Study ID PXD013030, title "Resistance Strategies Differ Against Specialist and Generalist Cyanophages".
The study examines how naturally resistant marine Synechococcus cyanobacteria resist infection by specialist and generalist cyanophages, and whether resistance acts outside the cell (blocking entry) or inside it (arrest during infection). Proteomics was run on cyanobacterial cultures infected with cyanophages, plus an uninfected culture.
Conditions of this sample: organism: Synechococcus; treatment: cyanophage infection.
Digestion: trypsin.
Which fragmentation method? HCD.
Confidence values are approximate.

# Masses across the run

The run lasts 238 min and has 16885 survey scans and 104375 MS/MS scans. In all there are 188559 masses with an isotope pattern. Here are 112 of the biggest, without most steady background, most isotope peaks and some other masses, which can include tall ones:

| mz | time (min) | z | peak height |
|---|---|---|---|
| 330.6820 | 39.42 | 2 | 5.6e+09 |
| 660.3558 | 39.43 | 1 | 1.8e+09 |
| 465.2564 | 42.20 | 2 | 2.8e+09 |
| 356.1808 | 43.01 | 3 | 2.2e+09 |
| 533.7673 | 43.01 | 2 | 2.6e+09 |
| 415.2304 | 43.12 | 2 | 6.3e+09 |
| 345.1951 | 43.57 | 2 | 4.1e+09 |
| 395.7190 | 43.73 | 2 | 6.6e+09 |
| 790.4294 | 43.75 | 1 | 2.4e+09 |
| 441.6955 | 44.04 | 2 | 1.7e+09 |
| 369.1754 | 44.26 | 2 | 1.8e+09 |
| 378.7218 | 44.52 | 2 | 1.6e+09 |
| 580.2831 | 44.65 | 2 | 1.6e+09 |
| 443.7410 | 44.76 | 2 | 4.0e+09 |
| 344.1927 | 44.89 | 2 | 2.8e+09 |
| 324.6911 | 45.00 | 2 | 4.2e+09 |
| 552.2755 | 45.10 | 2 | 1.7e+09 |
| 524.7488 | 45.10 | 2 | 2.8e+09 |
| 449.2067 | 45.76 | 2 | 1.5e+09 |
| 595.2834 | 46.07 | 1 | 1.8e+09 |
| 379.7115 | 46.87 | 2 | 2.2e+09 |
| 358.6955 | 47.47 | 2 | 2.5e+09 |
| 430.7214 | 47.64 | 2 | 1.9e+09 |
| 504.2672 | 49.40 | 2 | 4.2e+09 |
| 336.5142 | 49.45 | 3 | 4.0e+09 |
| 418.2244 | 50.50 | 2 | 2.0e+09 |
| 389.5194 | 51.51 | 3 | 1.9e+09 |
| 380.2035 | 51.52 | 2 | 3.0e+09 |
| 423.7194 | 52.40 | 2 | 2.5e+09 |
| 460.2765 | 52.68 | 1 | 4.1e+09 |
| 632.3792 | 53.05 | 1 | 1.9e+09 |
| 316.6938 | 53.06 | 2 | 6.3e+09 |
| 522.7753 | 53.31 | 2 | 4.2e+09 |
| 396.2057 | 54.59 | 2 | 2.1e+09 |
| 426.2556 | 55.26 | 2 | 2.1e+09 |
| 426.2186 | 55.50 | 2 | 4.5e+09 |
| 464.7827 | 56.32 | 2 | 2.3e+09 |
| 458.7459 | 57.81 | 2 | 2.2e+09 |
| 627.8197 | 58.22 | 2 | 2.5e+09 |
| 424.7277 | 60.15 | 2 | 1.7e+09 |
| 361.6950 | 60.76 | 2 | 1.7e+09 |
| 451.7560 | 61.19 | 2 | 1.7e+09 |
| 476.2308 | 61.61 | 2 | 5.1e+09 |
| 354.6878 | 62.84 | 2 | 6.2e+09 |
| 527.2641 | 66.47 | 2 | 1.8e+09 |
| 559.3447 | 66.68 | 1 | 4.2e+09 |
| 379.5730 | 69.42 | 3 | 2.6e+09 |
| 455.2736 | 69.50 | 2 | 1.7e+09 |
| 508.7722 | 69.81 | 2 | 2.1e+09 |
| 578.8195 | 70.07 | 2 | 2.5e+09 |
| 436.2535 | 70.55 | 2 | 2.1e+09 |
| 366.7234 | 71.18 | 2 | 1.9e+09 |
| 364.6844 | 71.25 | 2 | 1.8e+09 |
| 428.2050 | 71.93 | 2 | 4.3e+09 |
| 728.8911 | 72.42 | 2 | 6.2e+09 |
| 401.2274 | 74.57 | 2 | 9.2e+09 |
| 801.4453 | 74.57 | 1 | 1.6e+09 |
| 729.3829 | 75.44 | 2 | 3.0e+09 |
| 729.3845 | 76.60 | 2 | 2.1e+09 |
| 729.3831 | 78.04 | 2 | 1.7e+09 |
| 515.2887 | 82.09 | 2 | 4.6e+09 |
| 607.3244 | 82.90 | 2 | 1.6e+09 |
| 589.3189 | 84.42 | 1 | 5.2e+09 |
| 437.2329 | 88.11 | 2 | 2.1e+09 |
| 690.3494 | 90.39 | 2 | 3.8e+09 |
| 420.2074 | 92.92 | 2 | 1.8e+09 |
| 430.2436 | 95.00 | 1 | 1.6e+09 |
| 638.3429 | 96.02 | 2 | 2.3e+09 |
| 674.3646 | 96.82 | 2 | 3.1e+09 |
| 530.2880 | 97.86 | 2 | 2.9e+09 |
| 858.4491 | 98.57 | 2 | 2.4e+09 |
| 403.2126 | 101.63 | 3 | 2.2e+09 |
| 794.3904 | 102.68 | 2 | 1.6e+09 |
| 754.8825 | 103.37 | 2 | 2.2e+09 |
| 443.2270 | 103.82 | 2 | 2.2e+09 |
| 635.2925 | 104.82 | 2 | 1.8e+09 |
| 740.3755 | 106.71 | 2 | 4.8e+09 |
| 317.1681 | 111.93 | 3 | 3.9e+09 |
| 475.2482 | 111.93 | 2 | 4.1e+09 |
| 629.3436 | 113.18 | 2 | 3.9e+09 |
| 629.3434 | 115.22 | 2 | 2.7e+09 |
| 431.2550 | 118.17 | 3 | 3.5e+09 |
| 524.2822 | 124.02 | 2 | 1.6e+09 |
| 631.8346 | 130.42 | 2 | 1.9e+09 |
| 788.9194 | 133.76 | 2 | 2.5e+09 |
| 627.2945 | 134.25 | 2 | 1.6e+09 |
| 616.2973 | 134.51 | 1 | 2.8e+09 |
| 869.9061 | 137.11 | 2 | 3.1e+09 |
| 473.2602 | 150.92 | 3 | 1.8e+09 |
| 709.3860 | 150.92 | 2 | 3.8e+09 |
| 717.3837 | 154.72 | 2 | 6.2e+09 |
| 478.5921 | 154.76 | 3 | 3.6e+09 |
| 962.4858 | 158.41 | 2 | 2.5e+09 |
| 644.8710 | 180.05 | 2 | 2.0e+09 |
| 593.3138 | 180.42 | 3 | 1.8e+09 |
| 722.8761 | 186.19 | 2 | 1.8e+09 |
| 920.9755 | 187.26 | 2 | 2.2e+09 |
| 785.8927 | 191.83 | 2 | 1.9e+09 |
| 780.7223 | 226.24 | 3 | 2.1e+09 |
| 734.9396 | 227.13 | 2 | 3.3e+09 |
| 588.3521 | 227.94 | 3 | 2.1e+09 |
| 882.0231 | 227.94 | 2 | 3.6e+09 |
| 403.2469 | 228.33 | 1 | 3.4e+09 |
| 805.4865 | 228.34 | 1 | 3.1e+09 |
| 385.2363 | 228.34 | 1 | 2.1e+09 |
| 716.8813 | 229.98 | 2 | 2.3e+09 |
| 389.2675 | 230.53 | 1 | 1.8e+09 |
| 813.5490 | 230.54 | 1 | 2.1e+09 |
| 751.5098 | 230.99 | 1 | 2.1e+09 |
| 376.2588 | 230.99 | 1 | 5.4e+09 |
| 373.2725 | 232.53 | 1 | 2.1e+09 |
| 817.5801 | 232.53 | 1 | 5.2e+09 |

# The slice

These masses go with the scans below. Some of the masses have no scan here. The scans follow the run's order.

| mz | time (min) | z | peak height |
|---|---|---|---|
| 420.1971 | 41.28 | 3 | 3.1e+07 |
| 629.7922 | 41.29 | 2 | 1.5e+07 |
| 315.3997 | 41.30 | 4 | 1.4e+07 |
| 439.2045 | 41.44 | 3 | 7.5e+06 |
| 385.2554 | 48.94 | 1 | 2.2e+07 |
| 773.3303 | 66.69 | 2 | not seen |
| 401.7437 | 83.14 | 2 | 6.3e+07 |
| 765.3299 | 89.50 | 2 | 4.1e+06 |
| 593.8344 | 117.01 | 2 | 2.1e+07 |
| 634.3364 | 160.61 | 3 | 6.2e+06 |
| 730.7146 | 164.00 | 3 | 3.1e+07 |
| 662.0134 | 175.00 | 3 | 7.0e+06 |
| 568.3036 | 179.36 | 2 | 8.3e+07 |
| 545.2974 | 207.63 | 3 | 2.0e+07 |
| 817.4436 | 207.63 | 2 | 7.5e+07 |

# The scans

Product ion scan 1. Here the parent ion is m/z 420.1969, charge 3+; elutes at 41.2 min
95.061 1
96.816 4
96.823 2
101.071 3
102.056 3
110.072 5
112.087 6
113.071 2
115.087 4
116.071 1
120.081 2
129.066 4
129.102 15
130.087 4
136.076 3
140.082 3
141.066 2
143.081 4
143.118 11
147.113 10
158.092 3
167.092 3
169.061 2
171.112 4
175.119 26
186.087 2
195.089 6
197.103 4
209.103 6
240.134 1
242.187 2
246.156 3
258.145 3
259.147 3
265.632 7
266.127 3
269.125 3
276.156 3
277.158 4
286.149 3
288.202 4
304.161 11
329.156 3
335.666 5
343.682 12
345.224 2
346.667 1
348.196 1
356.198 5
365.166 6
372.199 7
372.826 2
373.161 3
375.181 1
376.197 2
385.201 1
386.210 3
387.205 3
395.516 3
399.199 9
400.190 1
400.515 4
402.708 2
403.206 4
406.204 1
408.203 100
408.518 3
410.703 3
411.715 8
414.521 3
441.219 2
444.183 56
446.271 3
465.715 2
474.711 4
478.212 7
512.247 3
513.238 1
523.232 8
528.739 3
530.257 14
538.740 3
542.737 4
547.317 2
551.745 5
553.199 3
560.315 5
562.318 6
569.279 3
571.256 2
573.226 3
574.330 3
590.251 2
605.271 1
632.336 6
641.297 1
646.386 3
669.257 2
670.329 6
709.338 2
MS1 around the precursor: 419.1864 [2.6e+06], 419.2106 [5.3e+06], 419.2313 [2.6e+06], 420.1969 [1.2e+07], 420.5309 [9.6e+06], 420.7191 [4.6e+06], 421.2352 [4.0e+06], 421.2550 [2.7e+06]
Rank 1: GRDDERPEER 99%
Peak labels: 102.056 (imm(E)) | 112.087 (imm(R-NH3)) | 158.092 (y1-NH3) | 175.119 (y1) | 197.103 (b2-NH3) | 265.632 (y4(2+)) | 286.149 (y2-H2O) | 304.161 (y2) | 329.156 (b3) | 343.682 (y5(2+)) | 365.166 (b6(2+)) | 399.199 (y6-H2O(2+)) | 408.203 (y6(2+)) | 414.521 (prec-NH3(3+)) | 444.183 (b4) | 465.715 (y7(2+)) | 478.212 (b8(2+)) | 512.247 (y4-H2O) | 523.232 (y8(2+)) | 530.257 (y4) | 542.737 (b9(2+)) | 573.226 (b5)

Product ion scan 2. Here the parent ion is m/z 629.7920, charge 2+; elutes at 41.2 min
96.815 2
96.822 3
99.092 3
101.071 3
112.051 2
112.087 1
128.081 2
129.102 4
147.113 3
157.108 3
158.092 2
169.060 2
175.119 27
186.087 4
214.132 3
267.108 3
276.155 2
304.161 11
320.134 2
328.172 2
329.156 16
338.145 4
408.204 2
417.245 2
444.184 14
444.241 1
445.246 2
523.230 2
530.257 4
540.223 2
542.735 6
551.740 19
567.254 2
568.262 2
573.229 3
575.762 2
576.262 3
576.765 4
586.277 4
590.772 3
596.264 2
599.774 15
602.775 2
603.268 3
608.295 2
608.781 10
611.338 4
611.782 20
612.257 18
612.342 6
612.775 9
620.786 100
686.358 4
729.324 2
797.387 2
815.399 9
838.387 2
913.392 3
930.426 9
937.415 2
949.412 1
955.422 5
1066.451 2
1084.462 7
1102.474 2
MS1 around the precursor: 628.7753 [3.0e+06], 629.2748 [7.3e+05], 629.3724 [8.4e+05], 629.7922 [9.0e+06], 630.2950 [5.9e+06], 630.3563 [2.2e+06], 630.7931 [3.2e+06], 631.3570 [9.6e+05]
The same neutral mass as scan 1, in a different charge state and at about the same time. Shared peaks include scan 1's b4, b5, b9(2+), y1, y2, y4, y6(2+) and y8(2+).
Rank 1: GRDDERPEER 98%
Peak labels: 112.087 (imm(R-NH3)) | 157.108 (y1-H2O) | 158.092 (y1-NH3) | 175.119 (y1) | 214.132 (b2) | 304.161 (y2) | 329.156 (b3) | 408.204 (y6(2+)) | 444.184 (b4) | 523.230 (y8(2+)) | 530.257 (y4) | 542.735 (b9(2+)) | 573.229 (b5) | 620.786 (prec-H2O(2+)) | 686.358 (y5) | 729.324 (b6) | 797.387 (y6-H2O) | 815.399 (y6) | 913.392 (y7-NH3) | 930.426 (y7) | 937.415 (b8-H2O) | 955.422 (b8) | 1066.451 (b9-H2O) | 1084.462 (b9)

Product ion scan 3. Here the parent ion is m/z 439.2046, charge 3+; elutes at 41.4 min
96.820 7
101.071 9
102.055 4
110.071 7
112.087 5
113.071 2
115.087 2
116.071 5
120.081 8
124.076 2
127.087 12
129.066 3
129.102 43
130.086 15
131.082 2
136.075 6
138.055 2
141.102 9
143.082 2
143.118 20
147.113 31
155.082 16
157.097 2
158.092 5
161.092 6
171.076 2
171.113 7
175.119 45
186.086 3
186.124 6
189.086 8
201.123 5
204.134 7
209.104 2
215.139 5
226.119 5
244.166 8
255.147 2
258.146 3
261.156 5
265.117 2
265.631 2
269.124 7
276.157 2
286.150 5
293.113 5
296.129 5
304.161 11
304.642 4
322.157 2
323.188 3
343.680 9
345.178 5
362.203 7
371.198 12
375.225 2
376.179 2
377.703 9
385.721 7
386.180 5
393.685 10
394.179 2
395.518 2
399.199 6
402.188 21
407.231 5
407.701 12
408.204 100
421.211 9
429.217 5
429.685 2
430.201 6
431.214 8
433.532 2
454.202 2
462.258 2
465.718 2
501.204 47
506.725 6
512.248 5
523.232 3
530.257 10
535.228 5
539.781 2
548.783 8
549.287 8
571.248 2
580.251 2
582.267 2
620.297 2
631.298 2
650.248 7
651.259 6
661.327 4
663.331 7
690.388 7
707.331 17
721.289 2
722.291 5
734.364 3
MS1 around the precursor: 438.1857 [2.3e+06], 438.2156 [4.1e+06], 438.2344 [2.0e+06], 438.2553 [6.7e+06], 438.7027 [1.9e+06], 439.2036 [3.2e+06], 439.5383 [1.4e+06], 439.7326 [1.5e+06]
Against scan 2, this peptide measures about 57.02 Da heavier. The peaks in common include scan 2's y1, y2, y4, y6(2+) and y8(2+). Moved by the same mass, divided by the ion's charge: that scan's b3 to 386.180, b4 to 501.204, b9(2+) to 571.248.
Rank 1: [Carbamidomethyl]-GRDDERPEER 55%; else GRD[Carbamidomethyl]DERPEER 5%
The doubt is over which residue is modified.
Peak labels (first sequence): 102.055 (imm(E)) | 112.087 (imm(R-NH3)) | 158.092 (y1-NH3) | 175.119 (y1) | 265.631 (y4(2+)) | 286.150 (y2-H2O) | 304.161 (y2) | 343.680 (y5(2+)) | 386.180 (b3) | 399.199 (y6-H2O(2+)) | 408.204 (y6(2+)) | 433.532 (prec-NH3(3+)) | 465.718 (y7(2+)) | 501.204 (b4) | 506.725 (b8(2+)) | 512.248 (y4-H2O) | 523.232 (y8(2+)) | 530.257 (y4) | 571.248 (b9(2+))

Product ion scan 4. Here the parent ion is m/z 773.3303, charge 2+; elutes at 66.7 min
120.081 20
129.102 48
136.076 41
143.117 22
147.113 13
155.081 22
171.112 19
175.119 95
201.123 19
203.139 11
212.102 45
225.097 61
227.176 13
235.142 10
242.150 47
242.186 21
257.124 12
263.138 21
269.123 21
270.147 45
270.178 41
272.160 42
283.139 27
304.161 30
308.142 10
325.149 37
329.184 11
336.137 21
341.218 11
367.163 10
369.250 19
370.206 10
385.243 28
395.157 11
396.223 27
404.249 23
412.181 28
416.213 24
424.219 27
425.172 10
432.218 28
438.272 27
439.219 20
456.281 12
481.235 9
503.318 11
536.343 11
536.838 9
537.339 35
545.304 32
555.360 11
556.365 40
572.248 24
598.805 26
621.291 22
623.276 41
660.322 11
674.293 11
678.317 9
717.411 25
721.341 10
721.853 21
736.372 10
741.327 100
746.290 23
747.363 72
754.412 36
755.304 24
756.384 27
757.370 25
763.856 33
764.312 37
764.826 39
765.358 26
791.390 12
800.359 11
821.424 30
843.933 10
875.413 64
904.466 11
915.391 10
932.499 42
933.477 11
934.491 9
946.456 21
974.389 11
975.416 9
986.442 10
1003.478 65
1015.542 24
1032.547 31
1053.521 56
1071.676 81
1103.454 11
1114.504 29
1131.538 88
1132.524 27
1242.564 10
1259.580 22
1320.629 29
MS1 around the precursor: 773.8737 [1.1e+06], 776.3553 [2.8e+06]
Rank 1: PGGGSSSTDIDYM[Oxidation]SR 85%
Peak labels: 136.076 (imm(Y)) | 155.081 (b2) | 175.119 (y1) | 212.102 (b3) | 269.123 (b4) | 425.172 (b6-H2O) | 572.248 (y4) | 623.276 (y5-CH4SO) | 741.327 (prec-CH4SO(2+)) | 746.290 (b9) | 764.312 (prec-H2O(2+)) | 800.359 (y6) | 915.391 (y7) | 1103.454 (y9)

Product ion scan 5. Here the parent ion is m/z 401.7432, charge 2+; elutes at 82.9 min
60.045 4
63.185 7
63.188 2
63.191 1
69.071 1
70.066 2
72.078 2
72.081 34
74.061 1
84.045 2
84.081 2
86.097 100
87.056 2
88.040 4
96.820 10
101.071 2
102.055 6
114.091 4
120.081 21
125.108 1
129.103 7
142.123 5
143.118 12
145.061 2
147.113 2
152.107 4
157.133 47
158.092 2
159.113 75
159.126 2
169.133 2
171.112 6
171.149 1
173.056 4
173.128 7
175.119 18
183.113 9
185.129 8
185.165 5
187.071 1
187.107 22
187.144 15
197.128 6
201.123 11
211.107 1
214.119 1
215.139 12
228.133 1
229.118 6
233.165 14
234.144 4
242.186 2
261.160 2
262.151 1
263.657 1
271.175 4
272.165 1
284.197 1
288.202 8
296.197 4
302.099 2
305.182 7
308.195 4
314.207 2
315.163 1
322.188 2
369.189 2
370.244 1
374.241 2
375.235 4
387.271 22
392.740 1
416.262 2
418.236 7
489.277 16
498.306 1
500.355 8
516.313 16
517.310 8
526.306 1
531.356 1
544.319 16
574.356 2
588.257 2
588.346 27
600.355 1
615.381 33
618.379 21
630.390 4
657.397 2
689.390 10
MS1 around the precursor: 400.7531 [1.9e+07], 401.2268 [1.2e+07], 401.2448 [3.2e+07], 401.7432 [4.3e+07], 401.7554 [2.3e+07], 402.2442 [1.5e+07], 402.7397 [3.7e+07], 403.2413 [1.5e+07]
Rank 1: LTVNLSR 99%
Peak labels: 60.045 (imm(S)) | 72.081 (imm(V)) | 74.061 (imm(T)) | 86.097 (imm(L/I)) | 87.056 (imm(N)) | 158.092 (y1-NH3) | 175.119 (y1) | 187.144 (a2) | 197.128 (b2-H2O) | 215.139 (b2) | 262.151 (y2) | 296.197 (b3-H2O) | 314.207 (b3) | 315.163 (internal-TVN) | 375.235 (y3) | 392.740 (prec-H2O(2+)) | 489.277 (y4) | 588.346 (y5) | 689.390 (y6)

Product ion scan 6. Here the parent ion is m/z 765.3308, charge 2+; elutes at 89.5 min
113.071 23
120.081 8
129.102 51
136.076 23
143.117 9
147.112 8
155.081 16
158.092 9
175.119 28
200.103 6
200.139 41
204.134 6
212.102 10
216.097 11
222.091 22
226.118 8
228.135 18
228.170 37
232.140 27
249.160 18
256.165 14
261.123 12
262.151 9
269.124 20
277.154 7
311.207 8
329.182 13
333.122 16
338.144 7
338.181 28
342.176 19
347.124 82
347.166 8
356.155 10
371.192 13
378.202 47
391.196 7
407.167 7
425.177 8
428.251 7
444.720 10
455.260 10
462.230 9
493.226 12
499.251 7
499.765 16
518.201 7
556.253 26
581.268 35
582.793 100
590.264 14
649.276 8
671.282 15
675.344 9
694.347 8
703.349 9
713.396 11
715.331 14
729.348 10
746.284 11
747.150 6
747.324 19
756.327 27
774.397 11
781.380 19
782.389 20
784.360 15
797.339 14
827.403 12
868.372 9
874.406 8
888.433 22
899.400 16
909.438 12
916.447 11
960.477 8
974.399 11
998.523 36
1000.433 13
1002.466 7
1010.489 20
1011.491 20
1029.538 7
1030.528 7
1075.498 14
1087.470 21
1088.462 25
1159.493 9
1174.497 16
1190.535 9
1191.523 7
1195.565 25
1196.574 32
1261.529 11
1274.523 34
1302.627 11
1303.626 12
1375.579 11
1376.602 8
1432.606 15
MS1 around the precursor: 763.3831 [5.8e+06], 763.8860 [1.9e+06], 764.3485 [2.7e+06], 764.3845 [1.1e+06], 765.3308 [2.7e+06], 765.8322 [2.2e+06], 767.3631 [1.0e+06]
Against scan 4, this peptide measures about 16.00 Da lighter. The peaks in common include scan 4's b2, b3, b4, b9 and y1. Moved by the same mass: scan 4's y4 to 556.253, y6 to 784.360, y7 to 899.400, y9 to 1087.470.
Rank 1: PGGGSSSTDIDYMSR 99%
Peak labels: 136.076 (imm(Y)) | 155.081 (b2) | 158.092 (y1-NH3) | 175.119 (y1) | 212.102 (b3) | 262.151 (y2) | 269.124 (b4) | 338.144 (b5-H2O) | 356.155 (b5) | 425.177 (b6-H2O) | 556.253 (y4) | 671.282 (y5) | 746.284 (b9) | 756.327 (prec-H2O(2+)) | 784.360 (y6) | 899.400 (y7) | 974.399 (b11) | 1000.433 (y8) | 1087.470 (y9) | 1174.497 (y10) | 1261.529 (y11) | 1375.579 (y13) | 1432.606 (y14)

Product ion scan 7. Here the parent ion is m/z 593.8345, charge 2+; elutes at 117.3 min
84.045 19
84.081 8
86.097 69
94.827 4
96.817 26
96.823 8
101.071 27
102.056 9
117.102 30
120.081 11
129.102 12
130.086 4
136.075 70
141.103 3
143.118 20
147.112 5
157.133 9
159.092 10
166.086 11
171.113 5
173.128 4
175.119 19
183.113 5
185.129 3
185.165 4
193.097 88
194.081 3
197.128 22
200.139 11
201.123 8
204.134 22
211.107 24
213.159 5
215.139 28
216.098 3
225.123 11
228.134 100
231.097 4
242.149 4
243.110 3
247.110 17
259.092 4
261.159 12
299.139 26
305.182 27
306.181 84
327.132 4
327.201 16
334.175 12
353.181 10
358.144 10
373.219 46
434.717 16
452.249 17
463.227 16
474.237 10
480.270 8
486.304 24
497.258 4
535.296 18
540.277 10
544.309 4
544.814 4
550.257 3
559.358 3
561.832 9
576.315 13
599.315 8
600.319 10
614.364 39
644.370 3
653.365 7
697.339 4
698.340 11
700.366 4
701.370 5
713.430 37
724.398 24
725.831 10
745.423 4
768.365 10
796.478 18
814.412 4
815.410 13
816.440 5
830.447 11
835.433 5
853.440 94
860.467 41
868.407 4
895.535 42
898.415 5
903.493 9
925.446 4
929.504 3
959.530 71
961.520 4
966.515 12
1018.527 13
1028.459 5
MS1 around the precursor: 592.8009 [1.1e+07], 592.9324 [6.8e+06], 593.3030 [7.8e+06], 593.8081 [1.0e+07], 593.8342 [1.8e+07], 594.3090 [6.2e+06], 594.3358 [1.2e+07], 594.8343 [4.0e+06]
Rank 1: VQVM[Oxidation]VQLPTR 99%
Peak labels: 84.045 (imm(Q-NH3)) | 86.097 (imm(L/I)) | 101.071 (imm(Q)) | 175.119 (y1) | 200.139 (a2) | 211.107 (b2-NH3) | 228.134 (b2) | 327.201 (b3) | 373.219 (y3) | 474.237 (b4) | 480.270 (y8(2+)) | 486.304 (y4) | 535.296 (y9-H2O(2+)) | 561.832 (prec-CH4SO(2+)) | 614.364 (y5) | 701.370 (b6) | 713.430 (y6) | 860.467 (y7) | 895.535 (y8-CH4SO) | 959.530 (y8)

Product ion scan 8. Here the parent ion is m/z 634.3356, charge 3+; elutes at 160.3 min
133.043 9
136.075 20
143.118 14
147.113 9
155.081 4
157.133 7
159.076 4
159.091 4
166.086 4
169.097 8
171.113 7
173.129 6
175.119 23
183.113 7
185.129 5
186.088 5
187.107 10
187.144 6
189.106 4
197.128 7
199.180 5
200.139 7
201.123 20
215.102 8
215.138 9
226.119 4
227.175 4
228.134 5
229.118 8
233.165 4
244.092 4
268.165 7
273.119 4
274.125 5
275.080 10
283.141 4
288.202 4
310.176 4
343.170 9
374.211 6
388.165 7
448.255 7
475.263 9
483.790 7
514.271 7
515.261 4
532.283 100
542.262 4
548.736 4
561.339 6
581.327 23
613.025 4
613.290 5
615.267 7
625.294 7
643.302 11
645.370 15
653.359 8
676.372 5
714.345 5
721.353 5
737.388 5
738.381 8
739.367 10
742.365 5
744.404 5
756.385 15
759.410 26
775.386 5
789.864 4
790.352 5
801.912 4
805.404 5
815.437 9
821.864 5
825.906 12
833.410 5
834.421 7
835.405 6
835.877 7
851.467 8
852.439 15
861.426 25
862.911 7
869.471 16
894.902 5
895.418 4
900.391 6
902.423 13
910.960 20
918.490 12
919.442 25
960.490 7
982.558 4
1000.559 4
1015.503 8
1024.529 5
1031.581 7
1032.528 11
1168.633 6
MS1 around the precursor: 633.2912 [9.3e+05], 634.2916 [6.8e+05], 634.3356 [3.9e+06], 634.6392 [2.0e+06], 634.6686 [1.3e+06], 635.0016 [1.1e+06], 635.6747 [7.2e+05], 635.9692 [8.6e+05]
Rank 1: LTANQDLLLC[Carbamidomethyl]NIGTAQR 99%
Peak labels: 133.043 (imm(C(cam))) | 143.118 (internal-IG-CO) | 159.076 (internal-GT) | 171.113 (internal-IG) | 175.119 (y1) | 186.088 (internal-AN) | 187.144 (a2) | 197.128 (b2-H2O) | 199.180 (internal-LL-CO) | 200.139 (internal-NI-CO) | 201.123 (internal-DL-CO) | 215.138 (b2) | 227.175 (internal-LL) | 228.134 (internal-NI) | 229.118 (internal-DL) | 244.092 (internal-QD) | 268.165 (b3-H2O) | 275.080 (internal-C[Carbamidomethyl]N) | 374.211 (y3) | 388.165 (internal-LC[Carbamidomethyl]N) | 475.263 (y4) | 514.271 (y5-H2O) | 515.261 (y5-NH3) | 532.283 (y5) | 625.294 (b6-H2O) | 643.302 (b6) | 645.370 (y6) | 738.381 (b7-H2O) | 739.367 (b7-NH3) | 756.385 (b7) | 759.410 (y7) | 851.467 (b8-H2O) | 852.439 (b8-NH3) | 869.471 (b8) | 902.423 (y8-NH3) | 919.442 (y8) | 982.558 (b9) | 1015.503 (y9-NH3) | 1032.528 (y9)

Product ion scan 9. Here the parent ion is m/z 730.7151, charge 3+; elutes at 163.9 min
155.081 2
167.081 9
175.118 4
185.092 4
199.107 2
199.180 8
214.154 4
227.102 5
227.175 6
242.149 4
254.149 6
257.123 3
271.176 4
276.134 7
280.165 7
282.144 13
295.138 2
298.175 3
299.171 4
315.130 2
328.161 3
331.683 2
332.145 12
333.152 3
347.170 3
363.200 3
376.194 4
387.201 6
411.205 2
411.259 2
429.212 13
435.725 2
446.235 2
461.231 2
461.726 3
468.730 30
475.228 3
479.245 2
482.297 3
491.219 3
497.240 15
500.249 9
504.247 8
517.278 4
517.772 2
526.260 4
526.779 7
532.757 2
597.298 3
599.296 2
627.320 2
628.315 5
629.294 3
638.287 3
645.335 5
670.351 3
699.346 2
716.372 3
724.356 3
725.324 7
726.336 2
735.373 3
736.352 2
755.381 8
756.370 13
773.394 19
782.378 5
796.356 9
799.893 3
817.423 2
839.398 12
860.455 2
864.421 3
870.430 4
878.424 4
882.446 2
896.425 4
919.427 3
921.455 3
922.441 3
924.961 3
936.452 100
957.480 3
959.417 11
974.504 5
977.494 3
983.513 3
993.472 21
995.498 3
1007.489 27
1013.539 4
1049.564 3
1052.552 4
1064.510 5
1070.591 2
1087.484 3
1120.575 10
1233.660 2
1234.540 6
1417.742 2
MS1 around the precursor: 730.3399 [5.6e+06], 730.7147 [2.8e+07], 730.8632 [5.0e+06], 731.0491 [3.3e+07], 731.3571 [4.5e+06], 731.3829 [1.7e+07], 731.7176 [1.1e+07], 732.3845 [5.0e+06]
Rank 1: no peptide assigned

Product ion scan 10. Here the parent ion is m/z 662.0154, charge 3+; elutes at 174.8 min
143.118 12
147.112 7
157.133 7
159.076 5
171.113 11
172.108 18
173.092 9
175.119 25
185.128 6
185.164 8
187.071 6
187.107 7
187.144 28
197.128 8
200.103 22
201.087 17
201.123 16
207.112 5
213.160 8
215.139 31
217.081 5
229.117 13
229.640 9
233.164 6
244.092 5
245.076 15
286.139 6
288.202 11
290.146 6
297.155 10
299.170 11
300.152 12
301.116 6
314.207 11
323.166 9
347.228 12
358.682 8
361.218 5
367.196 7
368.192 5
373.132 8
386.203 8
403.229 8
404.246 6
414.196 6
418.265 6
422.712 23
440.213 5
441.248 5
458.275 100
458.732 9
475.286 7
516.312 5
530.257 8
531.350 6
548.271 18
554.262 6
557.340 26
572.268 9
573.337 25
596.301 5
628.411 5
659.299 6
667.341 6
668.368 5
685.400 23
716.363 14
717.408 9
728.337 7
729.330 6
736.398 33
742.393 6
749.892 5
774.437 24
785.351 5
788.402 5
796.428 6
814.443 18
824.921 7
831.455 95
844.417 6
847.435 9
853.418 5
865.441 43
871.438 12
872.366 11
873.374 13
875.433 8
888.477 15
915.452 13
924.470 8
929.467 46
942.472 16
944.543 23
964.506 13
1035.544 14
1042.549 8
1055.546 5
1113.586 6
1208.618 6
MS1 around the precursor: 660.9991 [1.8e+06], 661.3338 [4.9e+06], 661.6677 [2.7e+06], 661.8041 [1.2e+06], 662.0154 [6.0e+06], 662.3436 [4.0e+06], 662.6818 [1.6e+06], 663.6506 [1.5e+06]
Rank 1: TLVLEDAEAIDEQVPSVR 99%
Peak labels: 172.108 (y3-H2O(2+)) | 175.119 (y1) | 187.144 (a2) | 197.128 (b2-H2O) | 215.139 (b2) | 229.640 (y4(2+)) | 300.152 (internal-AID) | 314.207 (b3) | 361.218 (y3) | 373.132 (internal-DEQ) | 441.248 (y4-NH3) | 458.275 (y4) | 557.340 (y5) | 668.368 (y6-NH3) | 685.400 (y6) | 742.393 (b7) | 796.428 (y7-H2O) | 814.443 (y7) | 853.418 (b8-H2O) | 871.438 (b8) | 924.470 (b9-H2O) | 929.467 (y8) | 942.472 (b9) | 1042.549 (y9) | 1055.546 (b10) | 1113.586 (y10)

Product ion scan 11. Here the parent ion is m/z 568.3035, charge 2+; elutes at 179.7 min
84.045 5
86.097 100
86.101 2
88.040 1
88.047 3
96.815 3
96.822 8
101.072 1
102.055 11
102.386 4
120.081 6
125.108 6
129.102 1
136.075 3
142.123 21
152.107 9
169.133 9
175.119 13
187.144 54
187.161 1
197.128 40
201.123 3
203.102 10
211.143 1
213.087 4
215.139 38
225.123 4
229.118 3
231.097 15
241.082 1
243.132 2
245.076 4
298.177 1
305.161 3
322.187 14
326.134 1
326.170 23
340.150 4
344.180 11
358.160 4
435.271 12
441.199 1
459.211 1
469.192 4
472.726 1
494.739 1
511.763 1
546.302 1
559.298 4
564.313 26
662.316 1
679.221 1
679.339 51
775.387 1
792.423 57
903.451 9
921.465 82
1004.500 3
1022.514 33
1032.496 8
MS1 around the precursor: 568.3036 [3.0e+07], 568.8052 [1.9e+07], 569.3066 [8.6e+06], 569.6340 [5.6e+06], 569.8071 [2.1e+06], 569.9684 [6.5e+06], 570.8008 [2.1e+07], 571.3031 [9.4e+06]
Rank 1: LTELDELFR 99%
Peak labels: 84.045 (imm(E-H2O)) | 86.097 (imm(L/I)) | 88.040 (imm(D)) | 102.055 (imm(E)) | 120.081 (imm(F)) | 175.119 (y1) | 187.144 (a2) | 197.128 (b2-H2O) | 201.123 (internal-LD-CO) | 203.102 (internal-TE-CO) | 213.087 (internal-TE-H2O) | 215.139 (b2) | 225.123 (internal-EL-H2O) | 229.118 (internal-LD) | 231.097 (internal-TE) | 243.132 (internal-EL) | 245.076 (internal-DE) | 305.161 (y2-NH3) | 322.187 (y2) | 326.170 (b3-H2O) | 340.150 (internal-ELD-H2O) | 344.180 (b3) | 358.160 (internal-ELD) | 435.271 (y3) | 459.211 (internal-TELD) | 511.763 (y8(2+)) | 546.302 (y4-H2O) | 559.298 (prec-H2O(2+)) | 564.313 (y4) | 662.316 (y5-NH3) | 679.339 (y5) | 792.423 (y6) | 903.451 (y7-H2O) | 921.465 (y7) | 1004.500 (y8-H2O) | 1022.514 (y8)

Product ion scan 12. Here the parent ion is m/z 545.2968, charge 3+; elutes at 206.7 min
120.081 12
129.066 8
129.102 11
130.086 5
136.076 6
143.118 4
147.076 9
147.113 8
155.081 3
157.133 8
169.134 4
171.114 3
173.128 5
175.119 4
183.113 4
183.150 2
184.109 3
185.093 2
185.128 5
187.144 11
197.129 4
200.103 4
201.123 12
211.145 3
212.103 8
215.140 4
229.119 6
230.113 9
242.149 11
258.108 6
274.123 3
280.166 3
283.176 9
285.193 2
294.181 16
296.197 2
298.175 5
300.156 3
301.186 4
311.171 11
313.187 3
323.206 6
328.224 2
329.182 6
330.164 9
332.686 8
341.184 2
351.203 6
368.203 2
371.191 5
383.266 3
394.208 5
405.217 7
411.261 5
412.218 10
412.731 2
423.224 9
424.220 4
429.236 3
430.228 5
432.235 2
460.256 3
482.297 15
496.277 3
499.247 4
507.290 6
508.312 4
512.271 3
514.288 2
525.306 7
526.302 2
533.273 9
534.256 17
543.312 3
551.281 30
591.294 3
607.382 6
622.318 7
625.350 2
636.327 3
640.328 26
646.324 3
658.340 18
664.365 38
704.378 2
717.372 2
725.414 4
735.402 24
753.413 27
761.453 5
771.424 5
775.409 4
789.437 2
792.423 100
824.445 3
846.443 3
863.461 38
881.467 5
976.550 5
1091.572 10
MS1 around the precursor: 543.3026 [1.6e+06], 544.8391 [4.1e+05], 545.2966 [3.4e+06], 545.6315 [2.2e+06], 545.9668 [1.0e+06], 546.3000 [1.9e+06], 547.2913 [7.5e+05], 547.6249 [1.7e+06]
Rank 1: AGTVTIDLAGAIQEFK 99%
Peak labels: 120.081 (imm(F)) | 129.066 (b2) | 129.102 (y1-H2O) | 130.086 (y1-NH3) | 147.113 (y1) | 157.133 (internal-LA-CO) | 173.128 (internal-TV-CO) | 183.113 (internal-TV-H2O) | 185.128 (internal-LA) | 187.144 (internal-TI-CO) | 197.129 (internal-TI-H2O) | 200.103 (internal-AGA) | 201.123 (internal-TV) | 212.103 (b3-H2O) | 215.140 (internal-TI) | 229.119 (internal-ID) | 230.113 (b3) | 242.149 (internal-IQ) | 258.108 (internal-QE) | 294.181 (y2) | 300.156 (internal-DLA) | 301.186 (a4) | 311.171 (b4-H2O) | 313.187 (internal-AIQ) | 329.182 (b4) | 330.164 (internal-TID) | 332.686 (y5(2+)) | 368.203 (y6(2+)) | 371.191 (internal-IQE) | 412.218 (b5-H2O) | 423.224 (y3) | 429.236 (internal-VTID) | 430.228 (b5) | 432.235 (y8(2+)) | 525.306 (b6-H2O) | 533.273 (y4-H2O) | 534.256 (y4-NH3) | 543.312 (b6) | 551.281 (y4) | 640.328 (b7-H2O) | 658.340 (b7) | 664.365 (y5) | 735.402 (y6) | 753.413 (y14(2+)) | 771.424 (b8) | 792.423 (y7) | 824.445 (b9-H2O) | 863.461 (y8) | 881.467 (b10-H2O) | 976.550 (y9) | 1091.572 (y10)

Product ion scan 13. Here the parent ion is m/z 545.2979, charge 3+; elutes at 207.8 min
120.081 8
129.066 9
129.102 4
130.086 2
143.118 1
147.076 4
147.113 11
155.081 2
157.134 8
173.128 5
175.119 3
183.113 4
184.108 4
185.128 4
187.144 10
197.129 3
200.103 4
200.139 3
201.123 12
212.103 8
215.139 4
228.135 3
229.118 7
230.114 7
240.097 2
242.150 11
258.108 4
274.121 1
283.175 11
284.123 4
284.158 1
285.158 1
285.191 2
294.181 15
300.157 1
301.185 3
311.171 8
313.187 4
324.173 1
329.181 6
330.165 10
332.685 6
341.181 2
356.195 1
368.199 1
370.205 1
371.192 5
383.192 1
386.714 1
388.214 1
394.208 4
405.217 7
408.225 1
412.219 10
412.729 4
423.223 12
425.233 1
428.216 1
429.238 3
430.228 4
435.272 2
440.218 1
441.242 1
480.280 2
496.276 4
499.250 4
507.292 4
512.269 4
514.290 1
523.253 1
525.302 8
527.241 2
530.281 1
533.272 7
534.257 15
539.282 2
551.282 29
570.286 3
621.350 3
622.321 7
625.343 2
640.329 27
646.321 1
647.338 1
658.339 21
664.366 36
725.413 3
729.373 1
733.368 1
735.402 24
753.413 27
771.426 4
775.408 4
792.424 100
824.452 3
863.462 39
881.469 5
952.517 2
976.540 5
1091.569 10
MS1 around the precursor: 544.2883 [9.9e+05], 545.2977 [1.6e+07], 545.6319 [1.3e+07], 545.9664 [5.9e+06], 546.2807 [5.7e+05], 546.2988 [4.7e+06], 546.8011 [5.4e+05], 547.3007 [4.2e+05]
The same precursor as scan 12. Recurring here: that scan's y5, y5(2+), y6, y7, y8, y9, y10 and y14(2+).
Rank 1: AGTVTIDLAGAIQEFK 99%
Peak labels: 120.081 (imm(F)) | 129.066 (b2) | 129.102 (y1-H2O) | 130.086 (y1-NH3) | 147.113 (y1) | 157.134 (internal-LA-CO) | 173.128 (internal-TV-CO) | 183.113 (internal-TV-H2O) | 185.128 (internal-LA) | 187.144 (internal-TI-CO) | 197.129 (internal-TI-H2O) | 200.103 (internal-AGA) | 201.123 (internal-TV) | 212.103 (b3-H2O) | 215.139 (internal-TI) | 229.118 (internal-ID) | 230.114 (b3) | 240.097 (internal-QE-H2O) | 242.150 (internal-IQ) | 258.108 (internal-QE) | 294.181 (y2) | 300.157 (internal-DLA) | 301.185 (a4) | 311.171 (b4-H2O) | 313.187 (internal-AIQ) | 324.173 (y5-NH3(2+)) | 329.181 (b4) | 330.165 (internal-TID) | 332.685 (y5(2+)) | 370.205 (internal-GAIQ) | 371.192 (internal-IQE) | 405.217 (y3-H2O) | 412.219 (b5-H2O) | 423.223 (y3) | 430.228 (b5) | 525.302 (b6-H2O) | 533.272 (y4-H2O) | 534.257 (y4-NH3) | 551.282 (y4) | 640.329 (b7-H2O) | 647.338 (y5-NH3) | 658.339 (b7) | 664.366 (y5) | 735.402 (y6) | 753.413 (y14(2+)) | 771.426 (b8) | 792.424 (y7) | 824.452 (b9-H2O) | 863.462 (y8) | 881.469 (b10-H2O) | 952.517 (b11-H2O) | 976.540 (y9) | 1091.569 (y10)

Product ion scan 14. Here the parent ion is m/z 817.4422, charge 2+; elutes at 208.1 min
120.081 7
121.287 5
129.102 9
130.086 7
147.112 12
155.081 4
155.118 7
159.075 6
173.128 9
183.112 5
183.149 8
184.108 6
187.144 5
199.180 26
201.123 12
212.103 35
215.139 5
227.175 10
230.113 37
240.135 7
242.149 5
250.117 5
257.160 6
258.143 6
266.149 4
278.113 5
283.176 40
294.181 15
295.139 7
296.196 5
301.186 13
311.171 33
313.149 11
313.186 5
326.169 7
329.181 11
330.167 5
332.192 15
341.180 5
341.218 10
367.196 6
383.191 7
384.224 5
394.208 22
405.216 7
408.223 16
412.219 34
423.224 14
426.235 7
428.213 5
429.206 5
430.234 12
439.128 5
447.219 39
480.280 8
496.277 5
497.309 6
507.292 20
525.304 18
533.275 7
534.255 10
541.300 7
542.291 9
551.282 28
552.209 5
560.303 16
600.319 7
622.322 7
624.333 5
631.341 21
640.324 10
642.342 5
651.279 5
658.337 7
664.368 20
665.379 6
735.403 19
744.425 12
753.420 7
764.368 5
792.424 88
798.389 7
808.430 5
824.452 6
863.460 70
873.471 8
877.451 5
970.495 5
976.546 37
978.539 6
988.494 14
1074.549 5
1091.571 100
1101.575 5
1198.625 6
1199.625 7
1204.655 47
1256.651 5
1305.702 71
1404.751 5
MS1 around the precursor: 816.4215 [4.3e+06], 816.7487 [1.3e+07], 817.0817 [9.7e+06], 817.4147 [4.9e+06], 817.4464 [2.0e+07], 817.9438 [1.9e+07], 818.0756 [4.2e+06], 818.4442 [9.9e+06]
Same neutral mass as scan 12, at another charge. Shared peaks include that scan's y3, y4, y5, y6, y7, y8, y9 and y10.
Rank 1: AGTVTIDLAGAIQEFK 99%
Peak labels: 120.081 (imm(F)) | 129.102 (y1-H2O) | 130.086 (y1-NH3) | 147.112 (y1) | 159.075 (internal-GT) | 173.128 (internal-TV-CO) | 183.112 (internal-TV-H2O) | 187.144 (internal-TI-CO) | 201.123 (internal-TV) | 212.103 (b3-H2O) | 215.139 (internal-TI) | 230.113 (b3) | 240.135 (internal-GTV-H2O) | 242.149 (internal-IQ) | 258.143 (internal-GTV) | 294.181 (y2) | 301.186 (a4) | 311.171 (b4-H2O) | 313.186 (internal-AIQ) | 329.181 (b4) | 330.167 (internal-TID) | 405.216 (y3-H2O) | 412.219 (b5-H2O) | 423.224 (y3) | 525.304 (b6-H2O) | 533.275 (y4-H2O) | 534.255 (y4-NH3) | 551.282 (y4) | 640.324 (b7-H2O) | 658.337 (b7) | 664.368 (y5) | 735.403 (y6) | 792.424 (y7) | 808.430 (prec-H2O(2+)) | 824.452 (b9-H2O) | 863.460 (y8) | 976.546 (y9) | 1074.549 (y10-NH3) | 1091.571 (y10) | 1204.655 (y11) | 1305.702 (y12)

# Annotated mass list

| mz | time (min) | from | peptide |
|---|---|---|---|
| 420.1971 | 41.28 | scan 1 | GRDDERPEER |
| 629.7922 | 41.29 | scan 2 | GRDDERPEER |
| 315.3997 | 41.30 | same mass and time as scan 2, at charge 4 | GRDDERPEER |
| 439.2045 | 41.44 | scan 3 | [Carbamidomethyl]-GRDDERPEER (uncertain) |
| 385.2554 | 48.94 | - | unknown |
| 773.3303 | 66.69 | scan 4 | PGGGSSSTDIDYM[Oxidation]SR |
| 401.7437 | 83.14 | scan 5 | LTVNLSR |
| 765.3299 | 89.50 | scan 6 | PGGGSSSTDIDYMSR |
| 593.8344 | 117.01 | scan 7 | VQVM[Oxidation]VQLPTR |
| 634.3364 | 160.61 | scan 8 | LTANQDLLLC[Carbamidomethyl]NIGTAQR |
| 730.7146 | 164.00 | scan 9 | unknown |
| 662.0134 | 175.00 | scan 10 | TLVLEDAEAIDEQVPSVR |
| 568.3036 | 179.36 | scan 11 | LTELDELFR |
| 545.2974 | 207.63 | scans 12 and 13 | AGTVTIDLAGAIQEFK |
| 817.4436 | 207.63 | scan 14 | AGTVTIDLAGAIQEFK |